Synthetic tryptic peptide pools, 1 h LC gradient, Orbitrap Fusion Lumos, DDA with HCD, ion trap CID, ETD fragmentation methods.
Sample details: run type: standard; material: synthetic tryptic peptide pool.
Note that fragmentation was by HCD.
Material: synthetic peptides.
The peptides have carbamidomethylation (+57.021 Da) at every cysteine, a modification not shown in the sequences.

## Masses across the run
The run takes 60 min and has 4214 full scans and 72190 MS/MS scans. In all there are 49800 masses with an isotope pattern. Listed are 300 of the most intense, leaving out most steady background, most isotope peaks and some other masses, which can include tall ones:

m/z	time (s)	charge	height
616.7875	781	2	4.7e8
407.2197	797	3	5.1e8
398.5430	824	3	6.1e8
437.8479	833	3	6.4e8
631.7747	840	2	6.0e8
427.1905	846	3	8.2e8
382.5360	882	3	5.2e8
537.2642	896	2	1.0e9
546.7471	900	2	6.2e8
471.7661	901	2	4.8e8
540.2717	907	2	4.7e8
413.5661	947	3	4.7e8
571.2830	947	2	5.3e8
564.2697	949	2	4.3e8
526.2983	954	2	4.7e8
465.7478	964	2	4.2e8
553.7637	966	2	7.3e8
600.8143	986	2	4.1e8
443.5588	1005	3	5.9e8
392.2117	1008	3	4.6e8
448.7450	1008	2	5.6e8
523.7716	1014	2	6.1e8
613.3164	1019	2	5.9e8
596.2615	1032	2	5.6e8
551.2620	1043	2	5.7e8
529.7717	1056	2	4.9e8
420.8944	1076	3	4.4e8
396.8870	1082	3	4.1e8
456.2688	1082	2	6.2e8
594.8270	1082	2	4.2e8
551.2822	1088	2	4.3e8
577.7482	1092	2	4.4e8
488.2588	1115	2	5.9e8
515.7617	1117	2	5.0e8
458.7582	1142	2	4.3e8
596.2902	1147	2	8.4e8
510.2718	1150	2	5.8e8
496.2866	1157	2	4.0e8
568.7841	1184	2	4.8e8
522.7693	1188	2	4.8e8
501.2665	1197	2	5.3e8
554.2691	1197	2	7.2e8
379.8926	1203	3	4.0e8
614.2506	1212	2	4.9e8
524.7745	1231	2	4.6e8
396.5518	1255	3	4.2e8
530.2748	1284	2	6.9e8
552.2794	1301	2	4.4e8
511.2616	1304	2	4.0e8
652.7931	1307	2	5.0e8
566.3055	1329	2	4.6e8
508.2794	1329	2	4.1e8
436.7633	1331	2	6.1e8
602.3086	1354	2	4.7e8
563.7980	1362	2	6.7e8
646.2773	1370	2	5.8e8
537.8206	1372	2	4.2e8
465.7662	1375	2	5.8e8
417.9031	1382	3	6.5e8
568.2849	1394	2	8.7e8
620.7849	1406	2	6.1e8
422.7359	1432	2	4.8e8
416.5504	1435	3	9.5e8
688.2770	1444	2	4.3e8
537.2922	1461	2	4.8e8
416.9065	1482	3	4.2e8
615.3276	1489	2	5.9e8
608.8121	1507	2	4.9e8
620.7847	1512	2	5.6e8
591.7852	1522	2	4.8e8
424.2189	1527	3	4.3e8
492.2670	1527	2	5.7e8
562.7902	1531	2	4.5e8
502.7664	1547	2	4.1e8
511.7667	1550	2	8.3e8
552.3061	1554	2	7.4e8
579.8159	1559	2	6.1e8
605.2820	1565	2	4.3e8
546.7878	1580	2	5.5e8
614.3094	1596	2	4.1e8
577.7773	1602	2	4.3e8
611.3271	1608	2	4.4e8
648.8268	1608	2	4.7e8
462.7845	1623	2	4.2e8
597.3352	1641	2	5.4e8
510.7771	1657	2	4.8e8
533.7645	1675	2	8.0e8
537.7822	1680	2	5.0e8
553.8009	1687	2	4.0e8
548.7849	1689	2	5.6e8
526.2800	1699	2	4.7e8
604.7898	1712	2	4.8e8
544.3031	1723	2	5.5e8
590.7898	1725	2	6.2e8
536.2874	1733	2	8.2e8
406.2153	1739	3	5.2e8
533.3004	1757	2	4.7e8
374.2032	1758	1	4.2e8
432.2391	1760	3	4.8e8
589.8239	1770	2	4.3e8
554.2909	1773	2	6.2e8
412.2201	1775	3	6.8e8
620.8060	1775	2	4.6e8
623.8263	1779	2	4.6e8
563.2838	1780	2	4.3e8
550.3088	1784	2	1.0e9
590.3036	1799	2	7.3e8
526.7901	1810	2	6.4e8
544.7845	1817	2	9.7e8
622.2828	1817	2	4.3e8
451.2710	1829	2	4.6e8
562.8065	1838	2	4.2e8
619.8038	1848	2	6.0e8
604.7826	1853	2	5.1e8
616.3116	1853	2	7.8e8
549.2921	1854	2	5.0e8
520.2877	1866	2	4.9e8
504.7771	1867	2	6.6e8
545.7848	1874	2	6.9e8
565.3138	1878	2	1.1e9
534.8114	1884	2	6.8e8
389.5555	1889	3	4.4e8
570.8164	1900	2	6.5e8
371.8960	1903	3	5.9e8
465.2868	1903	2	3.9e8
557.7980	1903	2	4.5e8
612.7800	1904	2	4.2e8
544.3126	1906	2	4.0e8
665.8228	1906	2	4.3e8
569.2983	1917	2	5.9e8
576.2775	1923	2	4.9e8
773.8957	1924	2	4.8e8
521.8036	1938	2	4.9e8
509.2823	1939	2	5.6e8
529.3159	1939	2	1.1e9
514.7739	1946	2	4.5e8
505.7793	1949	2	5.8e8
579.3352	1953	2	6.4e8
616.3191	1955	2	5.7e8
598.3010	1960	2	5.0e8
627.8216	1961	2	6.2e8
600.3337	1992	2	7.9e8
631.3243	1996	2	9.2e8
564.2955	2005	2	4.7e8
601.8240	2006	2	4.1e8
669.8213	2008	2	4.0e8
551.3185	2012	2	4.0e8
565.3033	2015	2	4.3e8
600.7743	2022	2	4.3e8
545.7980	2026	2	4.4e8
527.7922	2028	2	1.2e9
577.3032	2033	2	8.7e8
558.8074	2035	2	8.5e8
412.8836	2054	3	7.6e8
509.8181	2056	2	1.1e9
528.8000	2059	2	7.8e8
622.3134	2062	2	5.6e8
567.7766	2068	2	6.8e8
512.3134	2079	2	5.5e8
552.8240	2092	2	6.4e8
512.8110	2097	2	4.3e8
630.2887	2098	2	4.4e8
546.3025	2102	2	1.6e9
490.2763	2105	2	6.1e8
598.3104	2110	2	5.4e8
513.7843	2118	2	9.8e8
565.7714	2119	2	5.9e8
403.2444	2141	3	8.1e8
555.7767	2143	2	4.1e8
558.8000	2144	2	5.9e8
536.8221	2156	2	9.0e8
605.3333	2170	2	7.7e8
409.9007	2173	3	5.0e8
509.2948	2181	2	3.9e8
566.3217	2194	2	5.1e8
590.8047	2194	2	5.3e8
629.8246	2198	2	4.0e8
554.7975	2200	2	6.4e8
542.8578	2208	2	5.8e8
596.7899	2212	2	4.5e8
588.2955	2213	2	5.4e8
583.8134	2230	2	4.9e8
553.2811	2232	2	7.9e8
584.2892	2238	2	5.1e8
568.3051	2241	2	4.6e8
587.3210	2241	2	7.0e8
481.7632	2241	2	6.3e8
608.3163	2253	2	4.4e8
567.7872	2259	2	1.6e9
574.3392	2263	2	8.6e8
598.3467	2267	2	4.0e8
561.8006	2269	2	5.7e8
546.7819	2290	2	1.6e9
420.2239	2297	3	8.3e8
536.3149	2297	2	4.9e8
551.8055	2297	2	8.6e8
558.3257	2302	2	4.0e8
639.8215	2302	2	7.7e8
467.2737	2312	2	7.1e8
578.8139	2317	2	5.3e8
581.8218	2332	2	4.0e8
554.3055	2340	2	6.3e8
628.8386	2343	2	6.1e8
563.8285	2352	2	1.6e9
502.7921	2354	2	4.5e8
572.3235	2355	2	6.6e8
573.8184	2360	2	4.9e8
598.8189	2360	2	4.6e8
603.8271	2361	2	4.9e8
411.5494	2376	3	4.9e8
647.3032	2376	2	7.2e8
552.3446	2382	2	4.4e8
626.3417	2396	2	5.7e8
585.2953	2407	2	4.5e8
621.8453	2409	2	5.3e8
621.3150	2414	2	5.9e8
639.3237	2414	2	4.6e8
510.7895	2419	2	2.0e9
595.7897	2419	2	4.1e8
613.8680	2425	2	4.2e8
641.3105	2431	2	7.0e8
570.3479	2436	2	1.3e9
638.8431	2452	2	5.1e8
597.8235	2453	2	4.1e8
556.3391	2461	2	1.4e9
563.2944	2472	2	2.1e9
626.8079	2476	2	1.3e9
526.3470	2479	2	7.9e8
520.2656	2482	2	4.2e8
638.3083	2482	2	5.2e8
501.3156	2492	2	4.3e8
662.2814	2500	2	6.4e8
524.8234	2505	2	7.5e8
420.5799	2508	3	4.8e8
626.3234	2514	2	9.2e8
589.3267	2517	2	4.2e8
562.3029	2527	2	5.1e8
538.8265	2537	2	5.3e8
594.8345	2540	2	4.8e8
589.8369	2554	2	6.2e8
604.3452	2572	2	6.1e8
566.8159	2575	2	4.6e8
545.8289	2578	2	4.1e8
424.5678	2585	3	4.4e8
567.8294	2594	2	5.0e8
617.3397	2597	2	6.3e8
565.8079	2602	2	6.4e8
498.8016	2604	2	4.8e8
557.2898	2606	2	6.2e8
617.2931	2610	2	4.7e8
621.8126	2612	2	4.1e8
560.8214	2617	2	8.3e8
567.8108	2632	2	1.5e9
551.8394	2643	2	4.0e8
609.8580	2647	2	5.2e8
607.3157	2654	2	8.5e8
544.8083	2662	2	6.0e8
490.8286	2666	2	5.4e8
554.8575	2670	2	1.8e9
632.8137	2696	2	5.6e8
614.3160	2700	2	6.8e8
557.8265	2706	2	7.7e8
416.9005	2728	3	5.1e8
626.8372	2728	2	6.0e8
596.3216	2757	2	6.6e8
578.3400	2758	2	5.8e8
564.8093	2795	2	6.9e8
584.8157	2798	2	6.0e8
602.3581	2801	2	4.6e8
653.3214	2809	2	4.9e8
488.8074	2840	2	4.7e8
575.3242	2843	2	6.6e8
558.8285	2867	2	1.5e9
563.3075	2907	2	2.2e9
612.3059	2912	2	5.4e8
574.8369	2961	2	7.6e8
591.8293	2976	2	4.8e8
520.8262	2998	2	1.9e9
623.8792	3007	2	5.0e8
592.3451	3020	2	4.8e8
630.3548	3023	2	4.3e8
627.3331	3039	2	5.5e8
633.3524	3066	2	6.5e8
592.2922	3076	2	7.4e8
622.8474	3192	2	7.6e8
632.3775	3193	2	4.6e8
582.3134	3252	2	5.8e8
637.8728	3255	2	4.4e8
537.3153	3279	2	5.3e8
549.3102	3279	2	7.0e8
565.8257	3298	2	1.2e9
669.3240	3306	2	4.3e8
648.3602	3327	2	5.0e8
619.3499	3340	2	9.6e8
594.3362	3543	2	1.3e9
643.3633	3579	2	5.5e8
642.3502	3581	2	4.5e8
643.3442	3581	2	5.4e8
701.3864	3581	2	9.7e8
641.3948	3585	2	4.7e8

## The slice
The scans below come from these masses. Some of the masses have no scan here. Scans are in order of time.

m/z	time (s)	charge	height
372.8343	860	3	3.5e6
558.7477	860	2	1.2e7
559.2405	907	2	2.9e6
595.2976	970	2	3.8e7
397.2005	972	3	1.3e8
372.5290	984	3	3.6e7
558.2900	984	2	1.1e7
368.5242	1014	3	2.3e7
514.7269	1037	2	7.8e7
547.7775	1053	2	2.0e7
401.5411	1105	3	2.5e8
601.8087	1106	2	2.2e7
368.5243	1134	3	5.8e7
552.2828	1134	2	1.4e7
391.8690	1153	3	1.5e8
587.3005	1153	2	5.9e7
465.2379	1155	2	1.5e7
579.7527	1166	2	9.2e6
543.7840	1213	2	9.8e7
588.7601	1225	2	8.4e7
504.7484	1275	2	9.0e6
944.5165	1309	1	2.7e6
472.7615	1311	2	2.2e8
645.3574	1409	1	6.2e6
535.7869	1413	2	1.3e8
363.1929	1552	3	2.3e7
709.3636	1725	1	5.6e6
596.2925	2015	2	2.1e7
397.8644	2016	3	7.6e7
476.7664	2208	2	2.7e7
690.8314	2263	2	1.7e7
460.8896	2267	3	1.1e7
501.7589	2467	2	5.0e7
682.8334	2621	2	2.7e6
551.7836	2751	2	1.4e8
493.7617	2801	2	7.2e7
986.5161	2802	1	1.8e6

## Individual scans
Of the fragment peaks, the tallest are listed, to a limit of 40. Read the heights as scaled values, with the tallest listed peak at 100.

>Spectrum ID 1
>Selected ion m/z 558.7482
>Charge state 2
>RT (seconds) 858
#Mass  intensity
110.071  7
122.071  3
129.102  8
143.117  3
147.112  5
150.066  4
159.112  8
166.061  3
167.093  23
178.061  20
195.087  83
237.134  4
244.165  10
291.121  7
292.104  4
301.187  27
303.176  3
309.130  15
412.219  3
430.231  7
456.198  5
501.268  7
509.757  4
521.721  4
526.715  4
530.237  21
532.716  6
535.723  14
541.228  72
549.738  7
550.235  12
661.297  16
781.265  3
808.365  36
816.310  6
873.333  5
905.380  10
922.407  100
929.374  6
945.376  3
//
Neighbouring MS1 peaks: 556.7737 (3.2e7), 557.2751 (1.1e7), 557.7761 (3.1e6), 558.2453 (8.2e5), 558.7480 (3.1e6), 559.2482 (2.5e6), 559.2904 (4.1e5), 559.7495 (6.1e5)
Likeliest peptide: GHNFCAEGPK
Confidence in the match: 99%
Peak identities: 147.112 y1, 244.165 y2, 301.187 y3, 430.231 y4, 501.268 y5, 661.297 y6, 808.365 y7, 922.407 y8, 530.237 y9^2, 195.087 b2, 309.130 b3, 456.198 b4, 816.310 b7, 873.333 b8, 129.102 y1-18, 412.219 y4-18, 905.380 y8-17, 521.721 y9-17^2, 291.121 b3-18, 292.104 b3-17, 167.093 a2, 549.738 p-18^2, 550.235 p-17^2, 110.071 imm H

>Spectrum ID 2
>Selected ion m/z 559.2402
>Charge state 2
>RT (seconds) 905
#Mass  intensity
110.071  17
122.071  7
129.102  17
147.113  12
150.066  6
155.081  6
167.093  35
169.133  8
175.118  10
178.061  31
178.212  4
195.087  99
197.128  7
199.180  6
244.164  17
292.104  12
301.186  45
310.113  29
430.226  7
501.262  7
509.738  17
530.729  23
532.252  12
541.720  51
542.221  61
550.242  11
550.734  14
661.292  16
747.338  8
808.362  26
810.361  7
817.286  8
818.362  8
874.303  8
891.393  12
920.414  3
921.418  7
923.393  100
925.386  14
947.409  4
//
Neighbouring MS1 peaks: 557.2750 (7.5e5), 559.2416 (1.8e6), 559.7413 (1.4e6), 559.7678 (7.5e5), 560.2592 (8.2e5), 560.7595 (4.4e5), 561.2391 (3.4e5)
Compared with scan 1, this peptide measures about 0.98 Da heavier. Shared peaks include scan 1's b2, y1, y2, y3, y4, y5, y6 and y7. Moved by the same mass, divided by the ion's charge: that scan's b3 to 310.113, b7 to 817.286, b8 to 874.303, y8 to 923.393, y9^2 to 530.729.
Likeliest peptide: GHN[+0.9840]FCAEGPK
Confidence in the match: 99%
Peak identities: 147.113 y1, 244.164 y2, 301.186 y3, 430.226 y4, 501.262 y5, 661.292 y6, 808.362 y7, 923.393 y8, 530.729 y9^2, 195.087 b2, 310.113 b3, 817.286 b7, 874.303 b8, 129.102 y1-18, 292.104 b3-18, 167.093 a2, 550.242 p-18^2, 550.734 p-17^2, 155.081 internal-GP, 110.071 imm H

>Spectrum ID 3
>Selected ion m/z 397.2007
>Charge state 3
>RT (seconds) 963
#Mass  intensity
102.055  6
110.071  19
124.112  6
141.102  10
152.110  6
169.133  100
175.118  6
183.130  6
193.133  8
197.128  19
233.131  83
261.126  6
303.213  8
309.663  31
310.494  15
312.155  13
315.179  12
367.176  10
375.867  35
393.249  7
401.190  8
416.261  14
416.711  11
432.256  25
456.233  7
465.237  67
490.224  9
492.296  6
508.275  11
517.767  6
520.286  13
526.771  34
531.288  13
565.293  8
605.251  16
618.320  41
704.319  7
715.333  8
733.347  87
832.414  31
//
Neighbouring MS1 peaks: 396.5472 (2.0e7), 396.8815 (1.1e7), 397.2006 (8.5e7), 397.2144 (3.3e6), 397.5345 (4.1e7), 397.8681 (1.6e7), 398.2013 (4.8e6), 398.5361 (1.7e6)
Likeliest peptide: M[+15.9949]LPVDGEERK
Confidence in the match: 99%
Peak identities: 303.213 y2, 152.110 y2^2, 432.256 y3, 618.320 y5, 309.663 y5^2, 733.347 y6, 367.176 y6^2, 832.414 y7, 416.711 y7^2, 465.237 y8^2, 310.494 y8^3, 261.126 b2, 715.333 y6-18, 456.233 y8-18^2, 197.128 b2-64, 393.249 b4-64, 508.275 b5-64, 565.293 b6-64, 233.131 a2, 375.867 p-64^3, 312.155 internal-PVD, 102.055 imm E

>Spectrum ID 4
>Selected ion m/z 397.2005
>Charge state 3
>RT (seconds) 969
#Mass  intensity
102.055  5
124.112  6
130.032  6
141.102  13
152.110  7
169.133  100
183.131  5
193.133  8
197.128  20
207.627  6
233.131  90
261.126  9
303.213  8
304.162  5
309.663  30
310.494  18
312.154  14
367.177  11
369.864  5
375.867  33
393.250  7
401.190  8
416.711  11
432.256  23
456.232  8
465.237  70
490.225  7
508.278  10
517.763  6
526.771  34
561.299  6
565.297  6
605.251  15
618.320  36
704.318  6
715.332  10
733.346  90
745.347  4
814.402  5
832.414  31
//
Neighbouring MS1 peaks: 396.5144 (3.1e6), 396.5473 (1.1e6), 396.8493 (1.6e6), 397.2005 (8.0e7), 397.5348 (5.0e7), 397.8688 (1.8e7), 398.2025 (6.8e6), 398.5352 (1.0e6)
The same precursor as scan 3 and at about the same time. Shared peaks include scan 3's y5, y5^2, y6, y6^2, y7, y7^2, y8^2 and y8^3.
Likeliest peptide: M[+15.9949]LPVDGEERK
Confidence in the match: 99%
Peak identities: 303.213 y2, 152.110 y2^2, 432.256 y3, 561.299 y4, 618.320 y5, 309.663 y5^2, 733.346 y6, 367.177 y6^2, 832.414 y7, 416.711 y7^2, 465.237 y8^2, 310.494 y8^3, 261.126 b2, 207.627 y3-18^2, 715.332 y6-18, 814.402 y7-18, 456.232 y8-18^2, 197.128 b2-64, 393.250 b4-64, 508.278 b5-64, 565.297 b6-64, 233.131 a2, 375.867 p-64^3, 312.154 internal-PVD, 102.055 imm E

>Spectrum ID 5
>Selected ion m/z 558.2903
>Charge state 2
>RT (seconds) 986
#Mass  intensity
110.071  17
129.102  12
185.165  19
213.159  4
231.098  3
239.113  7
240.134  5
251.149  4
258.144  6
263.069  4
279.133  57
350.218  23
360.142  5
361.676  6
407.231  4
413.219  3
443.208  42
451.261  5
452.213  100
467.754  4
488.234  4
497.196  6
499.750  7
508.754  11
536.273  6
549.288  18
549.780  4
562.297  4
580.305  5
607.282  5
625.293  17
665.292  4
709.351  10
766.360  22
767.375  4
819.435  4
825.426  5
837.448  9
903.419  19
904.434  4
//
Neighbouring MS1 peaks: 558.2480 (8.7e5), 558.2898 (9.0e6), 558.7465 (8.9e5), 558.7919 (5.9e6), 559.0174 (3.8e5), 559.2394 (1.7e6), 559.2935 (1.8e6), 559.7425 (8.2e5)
Likeliest peptide: VIHTEEKPY
Confidence in the match: 99%
Peak identities: 279.133 y2, 407.231 y3, 536.273 y4, 766.360 y6, 903.419 y7, 452.213 y7^2, 508.754 y8^2, 213.159 b2, 350.218 b3, 451.261 b4, 580.305 b5, 709.351 b6, 837.448 b7, 467.754 b8^2, 443.208 y7-18^2, 499.750 y8-18^2, 562.297 b5-18, 819.435 b7-18, 185.165 a2, 549.288 p-18^2, 549.780 p-17^2, 231.098 internal-TE, 239.113 internal-HT, 240.134 internal-EK-18, 251.149 internal-IH, 258.144 internal-EK, 360.142 internal-TEE, 488.234 internal-TEEK, 497.196 internal-HTEE, 110.071 imm H, 767.375 y6 iso1, 904.434 y7 iso1

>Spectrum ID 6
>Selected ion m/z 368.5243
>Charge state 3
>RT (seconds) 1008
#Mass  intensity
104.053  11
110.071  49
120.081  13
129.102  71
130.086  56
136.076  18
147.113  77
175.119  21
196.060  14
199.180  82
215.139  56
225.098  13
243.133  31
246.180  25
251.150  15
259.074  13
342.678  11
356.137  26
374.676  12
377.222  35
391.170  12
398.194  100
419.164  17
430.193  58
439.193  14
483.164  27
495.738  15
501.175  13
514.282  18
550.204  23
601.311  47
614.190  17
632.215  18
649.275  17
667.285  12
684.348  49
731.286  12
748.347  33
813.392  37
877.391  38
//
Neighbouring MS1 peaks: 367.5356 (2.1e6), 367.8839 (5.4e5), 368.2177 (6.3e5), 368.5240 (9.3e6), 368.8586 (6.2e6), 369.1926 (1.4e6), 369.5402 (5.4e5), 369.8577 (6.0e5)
Likeliest peptide: IIEM[+15.9949]SHMVK
Confidence in the match: 99%
Peak identities: 147.113 y1, 246.180 y2, 377.222 y3, 514.282 y4, 601.311 y5, 748.347 y6, 374.676 y6^2, 877.391 y7, 439.193 y7^2, 495.738 y8^2, 129.102 y1-18, 130.086 y1-17, 684.348 y6-64, 342.678 y6-64^2, 813.392 y7-64, 430.193 y7-18^2, 199.180 a2, 215.139 internal-IE-28, 225.098 internal-SH, 243.133 internal-IE, 356.137 internal-SHM, 501.175 internal-EM[+15.9949]SH, 104.053 imm M, 110.071 imm H

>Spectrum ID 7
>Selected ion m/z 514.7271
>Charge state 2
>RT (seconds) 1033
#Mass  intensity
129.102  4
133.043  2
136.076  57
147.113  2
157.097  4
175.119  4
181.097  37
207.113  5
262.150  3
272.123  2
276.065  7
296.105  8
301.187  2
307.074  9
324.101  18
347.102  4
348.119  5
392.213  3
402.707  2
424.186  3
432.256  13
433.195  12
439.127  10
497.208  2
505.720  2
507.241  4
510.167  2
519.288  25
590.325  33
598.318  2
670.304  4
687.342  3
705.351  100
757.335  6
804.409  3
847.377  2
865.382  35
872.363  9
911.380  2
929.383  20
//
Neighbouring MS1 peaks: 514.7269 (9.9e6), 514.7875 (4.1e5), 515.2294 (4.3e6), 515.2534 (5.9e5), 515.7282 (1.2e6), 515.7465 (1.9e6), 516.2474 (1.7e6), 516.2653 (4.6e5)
Likeliest peptide: YCDASGLSR
Confidence in the match: 99%
Peak identities: 175.119 y1, 262.150 y2, 432.256 y4, 519.288 y5, 590.325 y6, 705.351 y7, 865.382 y8, 433.195 y8^2, 324.101 b2, 439.127 b3, 510.167 b4, 687.342 y7-18, 847.377 y8-18, 424.186 y8-18^2, 296.105 a2, 505.720 p-18^2, 276.065 internal-CD, 347.102 internal-CDA, 133.043 imm C(cam), 136.076 imm Y

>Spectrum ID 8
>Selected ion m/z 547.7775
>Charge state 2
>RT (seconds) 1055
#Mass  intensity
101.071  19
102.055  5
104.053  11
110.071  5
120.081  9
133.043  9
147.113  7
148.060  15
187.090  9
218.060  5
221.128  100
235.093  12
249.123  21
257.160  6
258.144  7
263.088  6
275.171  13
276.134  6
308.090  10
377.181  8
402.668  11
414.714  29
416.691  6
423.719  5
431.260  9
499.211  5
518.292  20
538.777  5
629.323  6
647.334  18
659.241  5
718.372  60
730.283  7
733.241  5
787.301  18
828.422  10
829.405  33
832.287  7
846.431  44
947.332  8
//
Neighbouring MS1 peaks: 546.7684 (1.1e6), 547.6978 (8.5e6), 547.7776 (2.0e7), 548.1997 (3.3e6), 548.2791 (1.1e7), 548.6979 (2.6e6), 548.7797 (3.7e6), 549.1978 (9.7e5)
Likeliest peptide: TFQAESGVQK
Confidence in the match: 99%
Peak identities: 147.113 y1, 275.171 y2, 431.260 y4, 518.292 y5, 647.334 y6, 718.372 y7, 846.431 y8, 423.719 y8^2, 249.123 b2, 377.181 b3, 257.160 y2-18, 258.144 y2-17, 629.323 y6-18, 828.422 y8-18, 829.405 y8-17, 414.714 y8-18^2, 221.128 a2, 276.134 internal-FQ, 101.071 imm Q, 102.055 imm E, 120.081 imm F

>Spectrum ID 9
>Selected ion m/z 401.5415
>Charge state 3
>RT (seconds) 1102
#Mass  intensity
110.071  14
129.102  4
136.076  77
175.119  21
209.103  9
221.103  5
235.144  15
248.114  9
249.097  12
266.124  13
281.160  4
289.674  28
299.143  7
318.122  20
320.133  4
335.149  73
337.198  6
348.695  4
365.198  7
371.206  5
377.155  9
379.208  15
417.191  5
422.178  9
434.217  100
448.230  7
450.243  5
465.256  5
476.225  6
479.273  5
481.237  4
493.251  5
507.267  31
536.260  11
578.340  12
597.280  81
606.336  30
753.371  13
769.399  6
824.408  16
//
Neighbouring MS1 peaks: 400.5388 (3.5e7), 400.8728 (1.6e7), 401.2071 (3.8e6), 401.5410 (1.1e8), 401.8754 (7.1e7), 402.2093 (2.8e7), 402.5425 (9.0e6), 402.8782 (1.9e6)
Likeliest peptide: LQHAGVYVCR
Confidence in the match: 99%
Peak identities: 175.119 y1, 335.149 y2, 434.217 y3, 597.280 y4, 299.143 y4^2, 753.371 y6, 824.408 y7, 481.237 y8^2, 379.208 b3, 450.243 b4, 507.267 b5, 606.336 b6, 769.399 b7, 318.122 y2-17, 417.191 y3-17, 479.273 a5, 578.340 a6, 209.103 internal-HA, 266.124 internal-QH, 365.198 internal-HAGV, 110.071 imm H, 136.076 imm Y

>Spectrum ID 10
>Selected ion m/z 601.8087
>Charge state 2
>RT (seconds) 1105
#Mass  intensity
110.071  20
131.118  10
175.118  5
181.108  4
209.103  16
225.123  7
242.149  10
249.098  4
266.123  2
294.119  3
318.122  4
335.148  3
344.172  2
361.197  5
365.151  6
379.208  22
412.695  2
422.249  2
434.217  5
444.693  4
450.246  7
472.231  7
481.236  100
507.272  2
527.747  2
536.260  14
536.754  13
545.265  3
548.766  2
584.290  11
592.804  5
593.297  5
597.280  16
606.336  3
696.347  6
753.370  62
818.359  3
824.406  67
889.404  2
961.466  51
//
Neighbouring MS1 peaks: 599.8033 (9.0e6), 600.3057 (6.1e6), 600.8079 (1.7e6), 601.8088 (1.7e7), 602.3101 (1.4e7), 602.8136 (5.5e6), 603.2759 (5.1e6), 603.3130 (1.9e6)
Same neutral mass as scan 9, in a different charge state and at about the same time. The peaks in common include that scan's b6, y1, y2, y3, y4, y6, y7 and y8^2.
Likeliest peptide: LQHAGVYVCR
Confidence in the match: 99%
Peak identities: 175.118 y1, 335.148 y2, 434.217 y3, 597.280 y4, 696.347 y5, 753.370 y6, 824.406 y7, 961.466 y8, 481.236 y8^2, 545.265 y9^2, 242.149 b2, 379.208 b3, 450.246 b4, 606.336 b6, 318.122 y2-17, 536.754 y9-17^2, 225.123 b2-17, 361.197 b3-18, 422.249 a4, 592.804 p-18^2, 593.297 p-17^2, 181.108 internal-HA-28, 209.103 internal-HA, 266.123 internal-QH, 110.071 imm H

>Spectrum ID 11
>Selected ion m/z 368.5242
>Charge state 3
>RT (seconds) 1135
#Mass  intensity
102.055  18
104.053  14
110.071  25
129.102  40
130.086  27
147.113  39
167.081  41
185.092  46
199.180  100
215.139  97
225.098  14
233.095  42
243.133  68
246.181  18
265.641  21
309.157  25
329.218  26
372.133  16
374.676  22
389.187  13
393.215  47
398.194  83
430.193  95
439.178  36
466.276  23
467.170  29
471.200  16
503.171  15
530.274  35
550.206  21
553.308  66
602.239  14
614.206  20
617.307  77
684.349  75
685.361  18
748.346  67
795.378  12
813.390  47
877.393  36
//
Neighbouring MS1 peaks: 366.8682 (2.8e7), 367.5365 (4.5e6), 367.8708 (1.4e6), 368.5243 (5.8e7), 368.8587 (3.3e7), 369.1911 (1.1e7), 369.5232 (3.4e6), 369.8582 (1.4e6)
Same precursor as scan 6, but 2 min later. A modification may sit on another residue here, which would move the fragments between the two sites. Shared peaks include scan 6's y1, y2, y6, y6^2 and y7.
Likeliest peptide: IIEMSHM[+15.9949]VK
Confidence in the match: 99%
Peak identities: 147.113 y1, 246.181 y2, 393.215 y3, 530.274 y4, 265.641 y4^2, 617.307 y5, 309.157 y5^2, 748.346 y6, 374.676 y6^2, 877.393 y7, 129.102 y1-18, 130.086 y1-17, 329.218 y3-64, 466.276 y4-64, 553.308 y5-64, 684.349 y6-64, 813.390 y7-64, 430.193 y7-18^2, 199.180 a2, 215.139 internal-IE-28, 225.098 internal-SH, 243.133 internal-IE, 372.133 internal-SHM[+15.9949], 471.200 internal-SHM[+15.9949]V, 503.171 internal-MSHM[+15.9949], 102.055 imm E, 104.053 imm M, 110.071 imm H, 685.361 y6-64 iso1

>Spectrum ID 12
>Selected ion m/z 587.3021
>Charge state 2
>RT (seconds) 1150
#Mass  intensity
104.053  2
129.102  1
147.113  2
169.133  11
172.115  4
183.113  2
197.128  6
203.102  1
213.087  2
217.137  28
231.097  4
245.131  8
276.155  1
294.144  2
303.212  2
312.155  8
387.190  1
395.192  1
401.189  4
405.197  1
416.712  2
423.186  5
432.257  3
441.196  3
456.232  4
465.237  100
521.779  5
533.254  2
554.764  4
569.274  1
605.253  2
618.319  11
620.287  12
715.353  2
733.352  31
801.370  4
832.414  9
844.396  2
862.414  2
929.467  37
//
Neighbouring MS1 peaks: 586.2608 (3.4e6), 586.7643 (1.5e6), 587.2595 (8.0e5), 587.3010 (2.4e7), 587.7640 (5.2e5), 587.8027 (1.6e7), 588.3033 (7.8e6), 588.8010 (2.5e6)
Compared with scan 4, this peptide measures about 15.99 Da lighter. Recurring here: that scan's y2, y3, y5, y6, y7, y7^2 and y8^2. Moved by the same mass: scan 4's b2 to 245.131.
Likeliest peptide: MLPVDGEERK
Confidence in the match: 99%
Peak identities: 147.113 y1, 303.212 y2, 432.257 y3, 618.319 y5, 733.352 y6, 832.414 y7, 416.712 y7^2, 929.467 y8, 465.237 y8^2, 521.779 y9^2, 245.131 b2, 129.102 y1-18, 456.232 y8-18^2, 217.137 a2, 169.133 internal-PV-28, 197.128 internal-PV, 312.155 internal-PVD, 104.053 imm M

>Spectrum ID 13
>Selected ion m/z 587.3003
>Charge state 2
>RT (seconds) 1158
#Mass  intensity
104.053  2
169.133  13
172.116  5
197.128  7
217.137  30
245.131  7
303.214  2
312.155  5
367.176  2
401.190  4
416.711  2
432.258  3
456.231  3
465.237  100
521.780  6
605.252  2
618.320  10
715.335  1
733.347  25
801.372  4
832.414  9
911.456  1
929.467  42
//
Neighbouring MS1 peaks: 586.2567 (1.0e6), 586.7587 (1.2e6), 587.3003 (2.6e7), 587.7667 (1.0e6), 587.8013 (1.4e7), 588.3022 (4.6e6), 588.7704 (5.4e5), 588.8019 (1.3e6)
The same precursor as scan 12 and at about the same time. Recurring here: that scan's y3, y5, y6, y7, y7^2, y8, y8^2 and y9^2.
Likeliest peptide: MLPVDGEERK
Confidence in the match: 99%
Peak identities: 303.214 y2, 432.258 y3, 618.320 y5, 733.347 y6, 367.176 y6^2, 832.414 y7, 416.711 y7^2, 929.467 y8, 465.237 y8^2, 521.780 y9^2, 245.131 b2, 715.335 y6-18, 911.456 y8-18, 456.231 y8-18^2, 217.137 a2, 169.133 internal-PV-28, 197.128 internal-PV, 312.155 internal-PVD, 104.053 imm M

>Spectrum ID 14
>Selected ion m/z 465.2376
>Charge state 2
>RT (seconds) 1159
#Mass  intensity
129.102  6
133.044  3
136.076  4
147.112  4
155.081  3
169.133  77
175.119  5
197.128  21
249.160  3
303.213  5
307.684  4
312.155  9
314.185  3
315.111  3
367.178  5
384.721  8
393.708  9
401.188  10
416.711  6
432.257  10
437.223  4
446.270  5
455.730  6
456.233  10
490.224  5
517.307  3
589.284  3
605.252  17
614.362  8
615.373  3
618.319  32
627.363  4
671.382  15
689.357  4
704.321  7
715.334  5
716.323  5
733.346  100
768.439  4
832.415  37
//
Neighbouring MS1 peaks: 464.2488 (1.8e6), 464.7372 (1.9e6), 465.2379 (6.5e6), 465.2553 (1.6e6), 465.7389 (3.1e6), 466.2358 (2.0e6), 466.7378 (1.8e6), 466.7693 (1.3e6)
Against scan 13, the neutral mass is about 244.13 Da lighter. The two peak together, so the shorter may have broken off the longer in the ion source. Shared peaks include that scan's y2, y3, y5, y6, y6^2, y7 and y7^2.
Likeliest peptide: PVDGEERK
Confidence in the match: 99%
Peak identities: 147.112 y1, 303.213 y2, 432.257 y3, 618.319 y5, 733.346 y6, 367.178 y6^2, 832.415 y7, 416.711 y7^2, 197.128 b2, 312.155 b3, 129.102 y1-18, 715.334 y6-18, 716.323 y6-17, 169.133 a2, 456.233 p-18^2

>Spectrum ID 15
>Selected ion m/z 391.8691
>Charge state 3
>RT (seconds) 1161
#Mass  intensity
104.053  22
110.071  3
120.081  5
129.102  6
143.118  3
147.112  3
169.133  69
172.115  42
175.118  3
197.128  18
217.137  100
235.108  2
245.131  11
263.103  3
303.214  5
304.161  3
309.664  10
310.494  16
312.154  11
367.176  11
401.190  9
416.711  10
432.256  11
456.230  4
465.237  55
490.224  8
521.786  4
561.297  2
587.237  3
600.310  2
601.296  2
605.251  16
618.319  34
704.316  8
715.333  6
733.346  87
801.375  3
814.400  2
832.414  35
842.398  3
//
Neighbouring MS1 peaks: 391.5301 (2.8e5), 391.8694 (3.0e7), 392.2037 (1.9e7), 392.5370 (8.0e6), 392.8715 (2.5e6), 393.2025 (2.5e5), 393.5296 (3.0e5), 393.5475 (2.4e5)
The same neutral mass as scan 13, in a different charge state and at about the same time. The peaks in common include that scan's y2, y3, y5, y6, y6^2, y7, y7^2 and y8^2.
Likeliest peptide: MLPVDGEERK
Confidence in the match: 99%
Peak identities: 147.112 y1, 303.214 y2, 432.256 y3, 561.297 y4, 618.319 y5, 309.664 y5^2, 733.346 y6, 367.176 y6^2, 832.414 y7, 416.711 y7^2, 465.237 y8^2, 310.494 y8^3, 245.131 b2, 129.102 y1-18, 600.310 y5-18, 601.296 y5-17, 715.333 y6-18, 814.400 y7-18, 456.230 y8-18^2, 217.137 a2, 169.133 internal-PV-28, 197.128 internal-PV, 312.154 internal-PVD, 104.053 imm M

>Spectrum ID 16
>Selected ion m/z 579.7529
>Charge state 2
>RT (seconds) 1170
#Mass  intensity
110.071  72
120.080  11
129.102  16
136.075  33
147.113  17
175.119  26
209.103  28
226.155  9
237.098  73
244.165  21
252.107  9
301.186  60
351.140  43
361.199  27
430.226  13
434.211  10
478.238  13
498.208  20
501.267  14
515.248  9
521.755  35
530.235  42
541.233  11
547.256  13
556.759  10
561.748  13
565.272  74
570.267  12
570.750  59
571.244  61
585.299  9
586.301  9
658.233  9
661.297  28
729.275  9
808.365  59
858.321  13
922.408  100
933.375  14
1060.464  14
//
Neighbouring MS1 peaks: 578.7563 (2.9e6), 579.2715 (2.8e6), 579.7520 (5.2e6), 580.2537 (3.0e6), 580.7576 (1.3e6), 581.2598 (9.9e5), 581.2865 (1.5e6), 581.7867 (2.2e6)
Relative to scan 1, this peptide measures about 42.01 Da heavier. The peaks in common include scan 1's y2, y3, y4, y5, y6, y7, y8 and y9^2. Moved by the same mass: scan 1's b2 to 237.098, b3 to 351.140, b4 to 498.208, b7 to 858.321.
Likeliest peptide: [+42.0106]-GHNFCAEGPK
Confidence in the match: 90%
Peak identities: 147.113 y1, 244.165 y2, 301.186 y3, 430.226 y4, 501.267 y5, 661.297 y6, 808.365 y7, 922.408 y8, 530.235 y9^2, 237.098 b2, 351.140 b3, 498.208 b4, 658.233 b5, 729.275 b6, 858.321 b7, 129.102 y1-18, 226.155 y2-18, 209.103 a2, 570.750 p-18^2, 571.244 p-17^2, 252.107 internal-HN, 110.071 imm H, 120.080 imm F

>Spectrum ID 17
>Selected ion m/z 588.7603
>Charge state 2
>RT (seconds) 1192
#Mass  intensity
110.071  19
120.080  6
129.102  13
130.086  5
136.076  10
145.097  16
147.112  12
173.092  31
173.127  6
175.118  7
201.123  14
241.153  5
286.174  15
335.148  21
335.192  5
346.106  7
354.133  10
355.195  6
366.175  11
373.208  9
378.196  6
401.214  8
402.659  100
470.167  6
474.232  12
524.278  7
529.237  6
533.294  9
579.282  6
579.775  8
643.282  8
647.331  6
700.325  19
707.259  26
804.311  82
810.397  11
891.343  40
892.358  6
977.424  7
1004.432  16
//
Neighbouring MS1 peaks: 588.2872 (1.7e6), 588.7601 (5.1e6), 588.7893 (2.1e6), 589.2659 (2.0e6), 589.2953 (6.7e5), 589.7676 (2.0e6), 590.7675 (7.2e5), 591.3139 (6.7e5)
Likeliest peptide: TALSPPCDCR
Confidence in the match: 99%
Peak identities: 175.118 y1, 335.148 y2, 707.259 y5, 354.133 y5^2, 804.311 y6, 402.659 y6^2, 891.343 y7, 1004.432 y8, 173.092 b2, 286.174 b3, 373.208 b4, 355.195 b4-18, 145.097 a2, 173.127 internal-LS-28, 201.123 internal-LS, 470.167 internal-PPCD, 892.358 y7 iso1

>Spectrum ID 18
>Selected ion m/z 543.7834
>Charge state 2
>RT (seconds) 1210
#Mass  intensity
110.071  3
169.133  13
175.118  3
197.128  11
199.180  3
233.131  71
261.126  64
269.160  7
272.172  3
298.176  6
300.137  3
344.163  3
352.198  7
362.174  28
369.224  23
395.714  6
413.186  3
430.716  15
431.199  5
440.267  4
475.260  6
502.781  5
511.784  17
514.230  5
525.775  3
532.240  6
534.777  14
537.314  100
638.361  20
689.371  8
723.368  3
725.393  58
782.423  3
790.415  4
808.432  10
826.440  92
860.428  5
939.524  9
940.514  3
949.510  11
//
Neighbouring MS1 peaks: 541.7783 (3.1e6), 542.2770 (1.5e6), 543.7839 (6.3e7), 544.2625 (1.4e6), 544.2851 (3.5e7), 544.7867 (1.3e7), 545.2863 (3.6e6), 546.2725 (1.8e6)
Likeliest peptide: M[+15.9949]LTSTPAPPR
Confidence in the match: 99%
Peak identities: 175.118 y1, 272.172 y2, 369.224 y3, 537.314 y5, 269.160 y5^2, 638.361 y6, 725.393 y7, 826.440 y8, 939.524 y9, 261.126 b2, 362.174 b3, 352.198 y3-17, 808.432 y8-18, 197.128 b2-64, 298.176 b3-64, 344.163 b3-18, 431.199 b4-18, 532.240 b5-18, 233.131 a2, 511.784 p-64^2, 534.777 p-18^2, 940.514 y9 iso1

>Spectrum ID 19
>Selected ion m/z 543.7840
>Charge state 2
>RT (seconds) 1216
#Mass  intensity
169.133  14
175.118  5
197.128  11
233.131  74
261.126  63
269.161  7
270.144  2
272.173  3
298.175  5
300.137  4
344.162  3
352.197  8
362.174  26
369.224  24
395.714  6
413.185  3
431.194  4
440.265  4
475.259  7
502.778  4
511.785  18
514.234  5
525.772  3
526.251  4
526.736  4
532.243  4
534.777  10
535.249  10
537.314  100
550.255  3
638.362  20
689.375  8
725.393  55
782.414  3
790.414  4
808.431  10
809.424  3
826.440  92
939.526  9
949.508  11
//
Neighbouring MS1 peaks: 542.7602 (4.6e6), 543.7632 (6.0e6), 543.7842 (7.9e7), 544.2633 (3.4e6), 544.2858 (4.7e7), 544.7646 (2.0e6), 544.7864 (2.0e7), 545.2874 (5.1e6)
Same precursor as scan 18 and at about the same time. Recurring here: that scan's y2, y3, y5, y5^2, y6, y7, y8 and y9.
Likeliest peptide: M[+15.9949]LTSTPAPPR
Confidence in the match: 99%
Peak identities: 175.118 y1, 272.173 y2, 369.224 y3, 440.265 y4, 537.314 y5, 269.161 y5^2, 638.362 y6, 725.393 y7, 826.440 y8, 939.526 y9, 261.126 b2, 362.174 b3, 550.255 b5, 352.197 y3-17, 808.431 y8-18, 197.128 b2-64, 298.175 b3-64, 344.162 b3-18, 431.194 b4-18, 532.243 b5-18, 233.131 a2, 511.785 p-64^2, 534.777 p-18^2, 270.144 internal-TPA, 809.424 y8-18 iso1

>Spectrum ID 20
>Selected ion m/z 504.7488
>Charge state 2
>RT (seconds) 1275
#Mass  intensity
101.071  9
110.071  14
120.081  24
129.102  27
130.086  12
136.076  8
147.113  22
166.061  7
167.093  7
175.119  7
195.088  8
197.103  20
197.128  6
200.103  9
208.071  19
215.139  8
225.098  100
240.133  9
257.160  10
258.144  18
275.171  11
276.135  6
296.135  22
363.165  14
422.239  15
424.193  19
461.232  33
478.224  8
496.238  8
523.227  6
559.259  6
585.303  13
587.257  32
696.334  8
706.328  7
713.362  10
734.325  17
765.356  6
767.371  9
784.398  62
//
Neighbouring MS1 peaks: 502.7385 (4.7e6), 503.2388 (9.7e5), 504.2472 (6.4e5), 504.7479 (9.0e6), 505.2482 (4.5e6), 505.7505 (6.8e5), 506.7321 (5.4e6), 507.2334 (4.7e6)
Likeliest peptide: SHAQYFQK
Confidence in the match: 99%
Peak identities: 147.113 y1, 275.171 y2, 422.239 y3, 585.303 y4, 713.362 y5, 784.398 y6, 461.232 y7^2, 225.098 b2, 296.135 b3, 424.193 b4, 587.257 b5, 734.325 b6, 129.102 y1-18, 130.086 y1-17, 257.160 y2-18, 258.144 y2-17, 696.334 y5-17, 767.371 y6-17, 197.103 a2, 559.259 a5, 706.328 a6, 496.238 p-17^2, 200.103 internal-AQ, 276.135 internal-FQ, 363.165 internal-AQY, 101.071 imm Q, 110.071 imm H, 120.081 imm F, 136.076 imm Y

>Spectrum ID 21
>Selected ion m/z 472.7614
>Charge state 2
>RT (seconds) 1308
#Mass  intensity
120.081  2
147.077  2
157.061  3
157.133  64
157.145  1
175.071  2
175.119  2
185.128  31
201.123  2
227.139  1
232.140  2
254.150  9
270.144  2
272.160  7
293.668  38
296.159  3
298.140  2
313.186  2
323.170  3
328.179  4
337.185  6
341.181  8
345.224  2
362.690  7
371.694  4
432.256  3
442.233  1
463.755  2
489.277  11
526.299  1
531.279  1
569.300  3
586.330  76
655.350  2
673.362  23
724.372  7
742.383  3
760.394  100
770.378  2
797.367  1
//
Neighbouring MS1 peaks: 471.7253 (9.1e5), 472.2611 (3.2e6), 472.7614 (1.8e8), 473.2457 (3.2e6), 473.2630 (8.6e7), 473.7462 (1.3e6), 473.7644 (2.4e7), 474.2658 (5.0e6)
Likeliest peptide: ALSSPGSLGR
Confidence in the match: 99%
Peak identities: 175.119 y1, 232.140 y2, 345.224 y3, 432.256 y4, 489.277 y5, 586.330 y6, 293.668 y6^2, 673.362 y7, 337.185 y7^2, 760.394 y8, 185.128 b2, 272.160 b3, 569.300 y6-17, 655.350 y7-18, 328.179 y7-18^2, 742.383 y8-18, 371.694 y8-18^2, 254.150 b3-18, 341.181 b4-18, 157.133 a2, 463.755 p-18^2, 147.077 internal-SS-28, 157.061 internal-SS-18, 175.071 internal-SS, 201.123 internal-LS

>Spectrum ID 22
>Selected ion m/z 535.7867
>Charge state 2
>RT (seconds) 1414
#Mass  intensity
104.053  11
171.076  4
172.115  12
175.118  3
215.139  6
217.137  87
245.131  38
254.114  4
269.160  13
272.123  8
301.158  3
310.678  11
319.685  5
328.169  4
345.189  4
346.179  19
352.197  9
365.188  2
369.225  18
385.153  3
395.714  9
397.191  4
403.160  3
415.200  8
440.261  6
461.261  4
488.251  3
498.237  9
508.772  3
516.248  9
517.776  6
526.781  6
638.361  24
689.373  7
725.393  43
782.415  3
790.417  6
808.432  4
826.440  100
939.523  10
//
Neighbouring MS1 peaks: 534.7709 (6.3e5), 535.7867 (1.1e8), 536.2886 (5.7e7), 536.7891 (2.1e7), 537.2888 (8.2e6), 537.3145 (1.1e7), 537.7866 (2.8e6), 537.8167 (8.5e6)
Relative to scan 18, the neutral mass is about 15.99 Da lighter. Recurring here: that scan's y1, y3, y5^2, y6, y7, y8 and y9. Shifted by that mass: scan 18's b2 to 245.131, b3 to 346.179.
Likeliest peptide: MLTSTPAPPR
Confidence in the match: 99%
Peak identities: 175.118 y1, 369.225 y3, 440.261 y4, 269.160 y5^2, 638.361 y6, 319.685 y6^2, 725.393 y7, 826.440 y8, 939.523 y9, 245.131 b2, 346.179 b3, 352.197 y3-17, 310.678 y6-18^2, 808.432 y8-18, 461.261 y9-18^2, 328.169 b3-18, 415.200 b4-18, 516.248 b5-18, 217.137 a2, 526.781 p-18^2, 215.139 internal-LT, 104.053 imm M

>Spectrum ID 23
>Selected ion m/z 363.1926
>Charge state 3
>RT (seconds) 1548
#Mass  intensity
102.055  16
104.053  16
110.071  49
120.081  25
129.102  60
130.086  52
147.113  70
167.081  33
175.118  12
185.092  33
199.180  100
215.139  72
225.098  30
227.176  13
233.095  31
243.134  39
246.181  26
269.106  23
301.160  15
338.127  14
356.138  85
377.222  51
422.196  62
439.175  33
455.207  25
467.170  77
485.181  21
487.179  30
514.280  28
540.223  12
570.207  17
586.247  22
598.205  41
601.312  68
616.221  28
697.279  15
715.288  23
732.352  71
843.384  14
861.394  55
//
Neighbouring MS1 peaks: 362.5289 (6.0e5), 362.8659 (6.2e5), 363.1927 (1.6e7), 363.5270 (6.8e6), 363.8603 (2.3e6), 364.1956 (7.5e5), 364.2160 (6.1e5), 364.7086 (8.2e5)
Relative to scan 11, the neutral mass is about 15.99 Da lighter. The peaks in common include scan 11's y1 and y2. Shifted by that mass, divided by the ion's charge: scan 11's y3 to 377.222, y4 to 514.280, y5 to 601.312, y5^2 to 301.160, y6 to 732.352.
Likeliest peptide: IIEMSHMVK
Confidence in the match: 99%
Peak identities: 147.113 y1, 246.181 y2, 377.222 y3, 514.280 y4, 601.312 y5, 301.160 y5^2, 732.352 y6, 861.394 y7, 227.176 b2, 129.102 y1-18, 130.086 y1-17, 843.384 y7-18, 422.196 y7-18^2, 199.180 a2, 215.139 internal-IE-28, 225.098 internal-SH, 243.134 internal-IE, 269.106 internal-HM, 338.127 internal-MSH-18, 356.138 internal-MSH, 455.207 internal-SHMV, 485.181 internal-EMSH, 487.179 internal-MSHM, 102.055 imm E, 104.053 imm M, 110.071 imm H

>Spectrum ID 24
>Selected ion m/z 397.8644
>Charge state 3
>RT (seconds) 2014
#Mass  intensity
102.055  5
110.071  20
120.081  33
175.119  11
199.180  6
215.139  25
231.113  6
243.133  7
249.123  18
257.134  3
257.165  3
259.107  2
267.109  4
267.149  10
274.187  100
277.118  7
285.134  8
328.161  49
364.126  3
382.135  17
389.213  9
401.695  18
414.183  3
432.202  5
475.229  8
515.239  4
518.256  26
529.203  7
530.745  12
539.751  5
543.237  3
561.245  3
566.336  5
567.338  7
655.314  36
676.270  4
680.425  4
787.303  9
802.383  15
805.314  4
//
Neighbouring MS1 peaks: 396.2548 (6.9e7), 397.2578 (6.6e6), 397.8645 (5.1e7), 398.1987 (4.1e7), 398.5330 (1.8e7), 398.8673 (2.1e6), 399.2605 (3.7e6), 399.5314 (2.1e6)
Likeliest peptide: LEFFHEDVR
Confidence in the match: 99%
Peak identities: 175.119 y1, 274.187 y2, 389.213 y3, 518.256 y4, 655.314 y5, 328.161 y5^2, 802.383 y6, 401.695 y6^2, 475.229 y7^2, 539.751 y8^2, 243.133 b2, 530.745 y8-18^2, 215.139 a2, 249.123 internal-EF-28, 259.107 internal-EF-18, 267.109 internal-HE, 277.118 internal-EF, 285.134 internal-FH, 364.126 internal-HED-18, 382.135 internal-HED, 414.183 internal-FHE, 432.202 internal-FFH, 529.203 internal-FHED, 561.245 internal-EFFH, 102.055 imm E, 110.071 imm H, 120.081 imm F

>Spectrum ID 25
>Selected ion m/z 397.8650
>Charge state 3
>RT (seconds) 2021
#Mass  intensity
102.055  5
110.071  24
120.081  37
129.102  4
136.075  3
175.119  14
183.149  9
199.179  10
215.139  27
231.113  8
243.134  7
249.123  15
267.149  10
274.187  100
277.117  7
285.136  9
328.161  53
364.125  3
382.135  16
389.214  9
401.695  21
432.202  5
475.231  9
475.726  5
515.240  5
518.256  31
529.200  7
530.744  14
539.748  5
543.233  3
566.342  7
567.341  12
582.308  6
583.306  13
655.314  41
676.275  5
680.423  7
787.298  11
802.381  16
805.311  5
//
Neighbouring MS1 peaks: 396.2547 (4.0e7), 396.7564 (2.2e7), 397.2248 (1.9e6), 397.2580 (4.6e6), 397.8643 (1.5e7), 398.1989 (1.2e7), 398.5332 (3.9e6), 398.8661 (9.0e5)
Same precursor as scan 24 and at about the same time. Recurring here: scan 24's y3, y4, y5, y5^2, y6, y6^2, y7^2 and y8^2.
Likeliest peptide: LEFFHEDVR
Confidence in the match: 99%
Peak identities: 175.119 y1, 274.187 y2, 389.214 y3, 518.256 y4, 655.314 y5, 328.161 y5^2, 802.381 y6, 401.695 y6^2, 475.231 y7^2, 539.748 y8^2, 243.134 b2, 530.744 y8-18^2, 215.139 a2, 249.123 internal-EF-28, 277.117 internal-EF, 285.136 internal-FH, 364.125 internal-HED-18, 382.135 internal-HED, 432.202 internal-FFH, 529.200 internal-FHED, 102.055 imm E, 110.071 imm H, 120.081 imm F, 475.726 y7^2 iso1

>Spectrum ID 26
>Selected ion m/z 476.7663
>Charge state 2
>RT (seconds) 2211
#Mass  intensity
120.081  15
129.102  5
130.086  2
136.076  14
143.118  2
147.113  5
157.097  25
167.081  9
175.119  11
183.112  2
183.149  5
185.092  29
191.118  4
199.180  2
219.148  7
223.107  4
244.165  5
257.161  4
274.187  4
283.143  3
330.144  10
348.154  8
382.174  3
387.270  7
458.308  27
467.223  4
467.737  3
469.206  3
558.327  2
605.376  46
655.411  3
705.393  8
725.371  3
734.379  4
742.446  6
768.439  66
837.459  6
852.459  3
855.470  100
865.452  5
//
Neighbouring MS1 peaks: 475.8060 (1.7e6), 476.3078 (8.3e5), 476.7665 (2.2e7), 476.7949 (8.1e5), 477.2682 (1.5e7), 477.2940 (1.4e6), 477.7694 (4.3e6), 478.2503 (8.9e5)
Likeliest peptide: PSYFAIVR
Confidence in the match: 99%
Peak identities: 175.119 y1, 274.187 y2, 387.270 y3, 458.308 y4, 605.376 y5, 768.439 y6, 855.470 y7, 185.092 b2, 348.154 b3, 257.161 y2-17, 837.459 y7-18, 167.081 b2-18, 330.144 b3-18, 157.097 a2, 382.174 internal-YFA, 469.206 internal-SYFA, 120.081 imm F, 136.076 imm Y

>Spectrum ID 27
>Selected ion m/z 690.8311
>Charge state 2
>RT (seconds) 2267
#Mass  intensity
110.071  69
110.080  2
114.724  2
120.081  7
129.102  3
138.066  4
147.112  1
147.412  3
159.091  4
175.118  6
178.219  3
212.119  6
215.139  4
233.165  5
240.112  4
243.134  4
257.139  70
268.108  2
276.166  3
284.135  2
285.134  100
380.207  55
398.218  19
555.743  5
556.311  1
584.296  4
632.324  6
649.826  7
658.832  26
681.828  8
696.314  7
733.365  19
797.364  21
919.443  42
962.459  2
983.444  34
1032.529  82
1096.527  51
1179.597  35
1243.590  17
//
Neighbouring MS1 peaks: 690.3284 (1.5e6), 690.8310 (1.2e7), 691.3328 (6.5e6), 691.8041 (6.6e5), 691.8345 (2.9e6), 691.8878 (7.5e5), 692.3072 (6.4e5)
Likeliest peptide: HFLWTCLM[+15.9949]TR
Confidence in the match: 99%
Peak identities: 175.118 y1, 276.166 y2, 696.314 y5, 797.364 y6, 983.444 y7, 1096.527 y8, 1243.590 y9, 285.134 b2, 398.218 b3, 584.296 b4, 632.324 y5-64, 733.365 y6-64, 919.443 y7-64, 1032.529 y8-64, 1179.597 y9-64, 380.207 b3-18, 257.139 a2, 658.832 p-64^2, 681.828 p-18^2, 110.071 imm H, 120.081 imm F, 159.091 imm W

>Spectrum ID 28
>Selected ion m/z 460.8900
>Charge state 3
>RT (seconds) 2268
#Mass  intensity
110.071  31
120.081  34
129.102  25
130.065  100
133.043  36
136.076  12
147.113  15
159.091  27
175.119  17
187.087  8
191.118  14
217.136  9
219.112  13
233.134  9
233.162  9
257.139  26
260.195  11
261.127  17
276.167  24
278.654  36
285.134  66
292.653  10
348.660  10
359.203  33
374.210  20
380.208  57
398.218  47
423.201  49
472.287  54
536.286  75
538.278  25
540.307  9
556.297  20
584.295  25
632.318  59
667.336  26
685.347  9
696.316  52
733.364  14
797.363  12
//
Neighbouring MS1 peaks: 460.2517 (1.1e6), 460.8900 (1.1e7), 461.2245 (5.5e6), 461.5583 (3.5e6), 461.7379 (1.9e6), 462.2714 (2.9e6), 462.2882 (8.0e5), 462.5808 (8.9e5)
Same neutral mass as scan 27, at another charge and at about the same time. The peaks in common include scan 27's b2, b3, b4, y1, y2, y5 and y6.
Likeliest peptide: HFLWTCLM[+15.9949]TR
Confidence in the match: 99%
Peak identities: 175.119 y1, 276.167 y2, 423.201 y3, 536.286 y4, 696.316 y5, 348.660 y5^2, 797.363 y6, 285.134 b2, 398.218 b3, 584.295 b4, 292.653 b4^2, 685.347 b5, 359.203 y3-64, 472.287 y4-64, 632.318 y5-64, 733.364 y6-64, 380.208 b3-18, 667.336 b5-18, 257.139 a2, 556.297 a4, 233.134 internal-LM[+15.9949]-28, 261.127 internal-LM[+15.9949], 110.071 imm H, 120.081 imm F, 133.043 imm C(cam), 159.091 imm W

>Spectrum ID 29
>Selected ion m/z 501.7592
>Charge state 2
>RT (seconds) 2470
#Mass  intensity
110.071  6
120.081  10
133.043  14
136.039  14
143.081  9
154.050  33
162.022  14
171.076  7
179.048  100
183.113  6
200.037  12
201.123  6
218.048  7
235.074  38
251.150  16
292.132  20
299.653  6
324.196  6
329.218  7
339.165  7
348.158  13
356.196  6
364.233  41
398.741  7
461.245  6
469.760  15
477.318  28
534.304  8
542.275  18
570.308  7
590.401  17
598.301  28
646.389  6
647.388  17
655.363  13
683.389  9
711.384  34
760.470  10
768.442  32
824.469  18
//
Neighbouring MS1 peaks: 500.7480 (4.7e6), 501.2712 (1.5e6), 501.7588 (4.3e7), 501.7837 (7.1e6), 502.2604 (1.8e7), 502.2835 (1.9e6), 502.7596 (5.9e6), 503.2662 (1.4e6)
Likeliest peptide: SM[+15.9949]ILHLLC
Confidence in the match: 99%
Peak identities: 179.048 y1, 292.132 y2, 542.275 y4, 655.363 y5, 768.442 y6, 235.074 b2, 348.158 b3, 461.245 b4, 598.301 b5, 299.653 b5^2, 711.384 b6, 356.196 b6^2, 824.469 b7, 171.076 b2-64, 534.304 b5-64, 647.388 b6-64, 760.470 b7-64, 570.308 a5, 683.389 a6, 469.760 p-64^2, 251.150 internal-LH, 364.233 internal-ILH, 477.318 internal-ILHL, 110.071 imm H, 133.043 imm C(cam)

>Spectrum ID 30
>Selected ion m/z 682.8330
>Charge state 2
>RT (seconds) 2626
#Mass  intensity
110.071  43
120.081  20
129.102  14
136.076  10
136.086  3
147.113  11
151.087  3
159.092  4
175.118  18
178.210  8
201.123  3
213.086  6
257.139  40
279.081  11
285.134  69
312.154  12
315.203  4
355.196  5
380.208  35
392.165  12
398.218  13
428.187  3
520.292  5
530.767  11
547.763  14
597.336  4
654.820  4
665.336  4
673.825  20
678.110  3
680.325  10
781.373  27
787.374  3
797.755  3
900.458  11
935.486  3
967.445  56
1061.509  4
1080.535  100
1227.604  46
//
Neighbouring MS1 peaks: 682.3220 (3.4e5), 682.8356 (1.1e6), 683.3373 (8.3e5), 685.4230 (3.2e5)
Compared with scan 27, the neutral mass is about 16.00 Da lighter. Shared peaks include that scan's b2, b3 and y1. Moved by the same mass: scan 27's y5 to 680.325, y6 to 781.373, y7 to 967.445, y8 to 1080.535, y9 to 1227.604.
Likeliest peptide: HFLWTCLMTR
Confidence in the match: 99%
Peak identities: 175.118 y1, 520.292 y4, 680.325 y5, 781.373 y6, 967.445 y7, 1080.535 y8, 1227.604 y9, 285.134 b2, 398.218 b3, 380.208 b3-18, 257.139 a2, 673.825 p-18^2, 110.071 imm H, 120.081 imm F, 159.092 imm W

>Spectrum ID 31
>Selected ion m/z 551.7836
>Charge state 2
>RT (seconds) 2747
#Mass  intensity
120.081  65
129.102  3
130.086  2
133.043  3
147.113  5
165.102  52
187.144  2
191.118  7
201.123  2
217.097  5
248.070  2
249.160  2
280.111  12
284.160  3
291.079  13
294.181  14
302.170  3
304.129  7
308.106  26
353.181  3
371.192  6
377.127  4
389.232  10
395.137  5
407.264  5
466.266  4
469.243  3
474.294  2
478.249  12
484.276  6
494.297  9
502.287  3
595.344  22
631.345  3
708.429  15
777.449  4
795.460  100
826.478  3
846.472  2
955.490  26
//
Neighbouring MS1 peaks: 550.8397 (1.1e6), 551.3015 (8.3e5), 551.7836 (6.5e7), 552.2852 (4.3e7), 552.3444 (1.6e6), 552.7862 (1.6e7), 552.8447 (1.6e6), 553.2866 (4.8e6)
Likeliest peptide: FCSITSLFK
Confidence in the match: 99%
Peak identities: 147.113 y1, 294.181 y2, 407.264 y3, 494.297 y4, 595.344 y5, 708.429 y6, 795.460 y7, 955.490 y8, 478.249 y8^2, 308.106 b2, 395.137 b3, 129.102 y1-18, 130.086 y1-17, 777.449 y7-18, 389.232 y7-18^2, 469.243 y8-18^2, 377.127 b3-18, 280.111 a2, 201.123 internal-SI, 248.070 internal-CS, 284.160 internal-SIT-18, 302.170 internal-SIT, 120.081 imm F, 133.043 imm C(cam)

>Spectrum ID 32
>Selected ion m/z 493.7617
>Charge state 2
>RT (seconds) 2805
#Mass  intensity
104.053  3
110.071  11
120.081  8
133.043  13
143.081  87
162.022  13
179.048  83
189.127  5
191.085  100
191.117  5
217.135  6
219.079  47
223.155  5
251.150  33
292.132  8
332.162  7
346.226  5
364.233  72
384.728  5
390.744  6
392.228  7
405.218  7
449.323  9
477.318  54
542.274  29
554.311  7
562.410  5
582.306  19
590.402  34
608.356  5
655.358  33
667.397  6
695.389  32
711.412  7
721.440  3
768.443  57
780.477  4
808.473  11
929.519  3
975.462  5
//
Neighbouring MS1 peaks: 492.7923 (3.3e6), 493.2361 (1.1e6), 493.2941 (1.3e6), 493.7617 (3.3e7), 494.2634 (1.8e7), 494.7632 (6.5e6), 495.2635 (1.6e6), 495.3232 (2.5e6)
Compared with scan 29, this peptide measures about 16.00 Da lighter. Recurring here: scan 29's y1, y2, y4, y5 and y6. Shifted by that mass: that scan's b2 to 219.079, b3 to 332.162, b5 to 582.306, b6 to 695.389, b7 to 808.473.
Likeliest peptide: SMILHLLC
Confidence in the match: 99%
Peak identities: 179.048 y1, 292.132 y2, 405.218 y3, 542.274 y4, 655.358 y5, 768.443 y6, 384.728 y6^2, 219.079 b2, 332.162 b3, 582.306 b5, 695.389 b6, 808.473 b7, 191.085 a2, 554.311 a5, 667.397 a6, 780.477 a7, 223.155 internal-LH-28, 251.150 internal-LH, 364.233 internal-ILH, 477.318 internal-ILHL, 104.053 imm M, 110.071 imm H, 133.043 imm C(cam)

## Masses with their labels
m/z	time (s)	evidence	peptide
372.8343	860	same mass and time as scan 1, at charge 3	GHNFCAEGPK
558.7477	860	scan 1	GHNFCAEGPK
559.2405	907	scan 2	GHN[+0.9840]FCAEGPK
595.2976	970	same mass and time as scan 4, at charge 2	M[+15.9949]LPVDGEERK
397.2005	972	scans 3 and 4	M[+15.9949]LPVDGEERK
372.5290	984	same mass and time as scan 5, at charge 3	VIHTEEKPY
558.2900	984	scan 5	VIHTEEKPY
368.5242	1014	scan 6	IIEM[+15.9949]SHMVK
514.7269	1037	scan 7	YCDASGLSR
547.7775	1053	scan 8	TFQAESGVQK
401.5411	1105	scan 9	LQHAGVYVCR
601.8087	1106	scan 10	LQHAGVYVCR
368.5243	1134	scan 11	IIEMSHM[+15.9949]VK
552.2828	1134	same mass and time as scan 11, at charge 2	IIEMSHM[+15.9949]VK
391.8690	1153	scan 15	MLPVDGEERK
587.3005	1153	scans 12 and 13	MLPVDGEERK
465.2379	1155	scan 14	PVDGEERK
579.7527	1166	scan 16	[+42.0106]-GHNFCAEGPK
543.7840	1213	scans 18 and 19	M[+15.9949]LTSTPAPPR
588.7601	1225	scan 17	TALSPPCDCR
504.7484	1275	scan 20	SHAQYFQK
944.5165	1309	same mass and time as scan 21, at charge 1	ALSSPGSLGR
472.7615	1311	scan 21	ALSSPGSLGR
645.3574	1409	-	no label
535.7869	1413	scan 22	MLTSTPAPPR
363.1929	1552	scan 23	IIEMSHMVK
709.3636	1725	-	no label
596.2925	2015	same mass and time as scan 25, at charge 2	LEFFHEDVR
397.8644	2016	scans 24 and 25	LEFFHEDVR
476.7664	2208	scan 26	PSYFAIVR
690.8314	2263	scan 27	HFLWTCLM[+15.9949]TR
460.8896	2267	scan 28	HFLWTCLM[+15.9949]TR
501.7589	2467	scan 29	SM[+15.9949]ILHLLC
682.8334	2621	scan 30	HFLWTCLMTR
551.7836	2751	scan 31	FCSITSLFK
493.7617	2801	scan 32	SMILHLLC
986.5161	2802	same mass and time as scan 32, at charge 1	SMILHLLC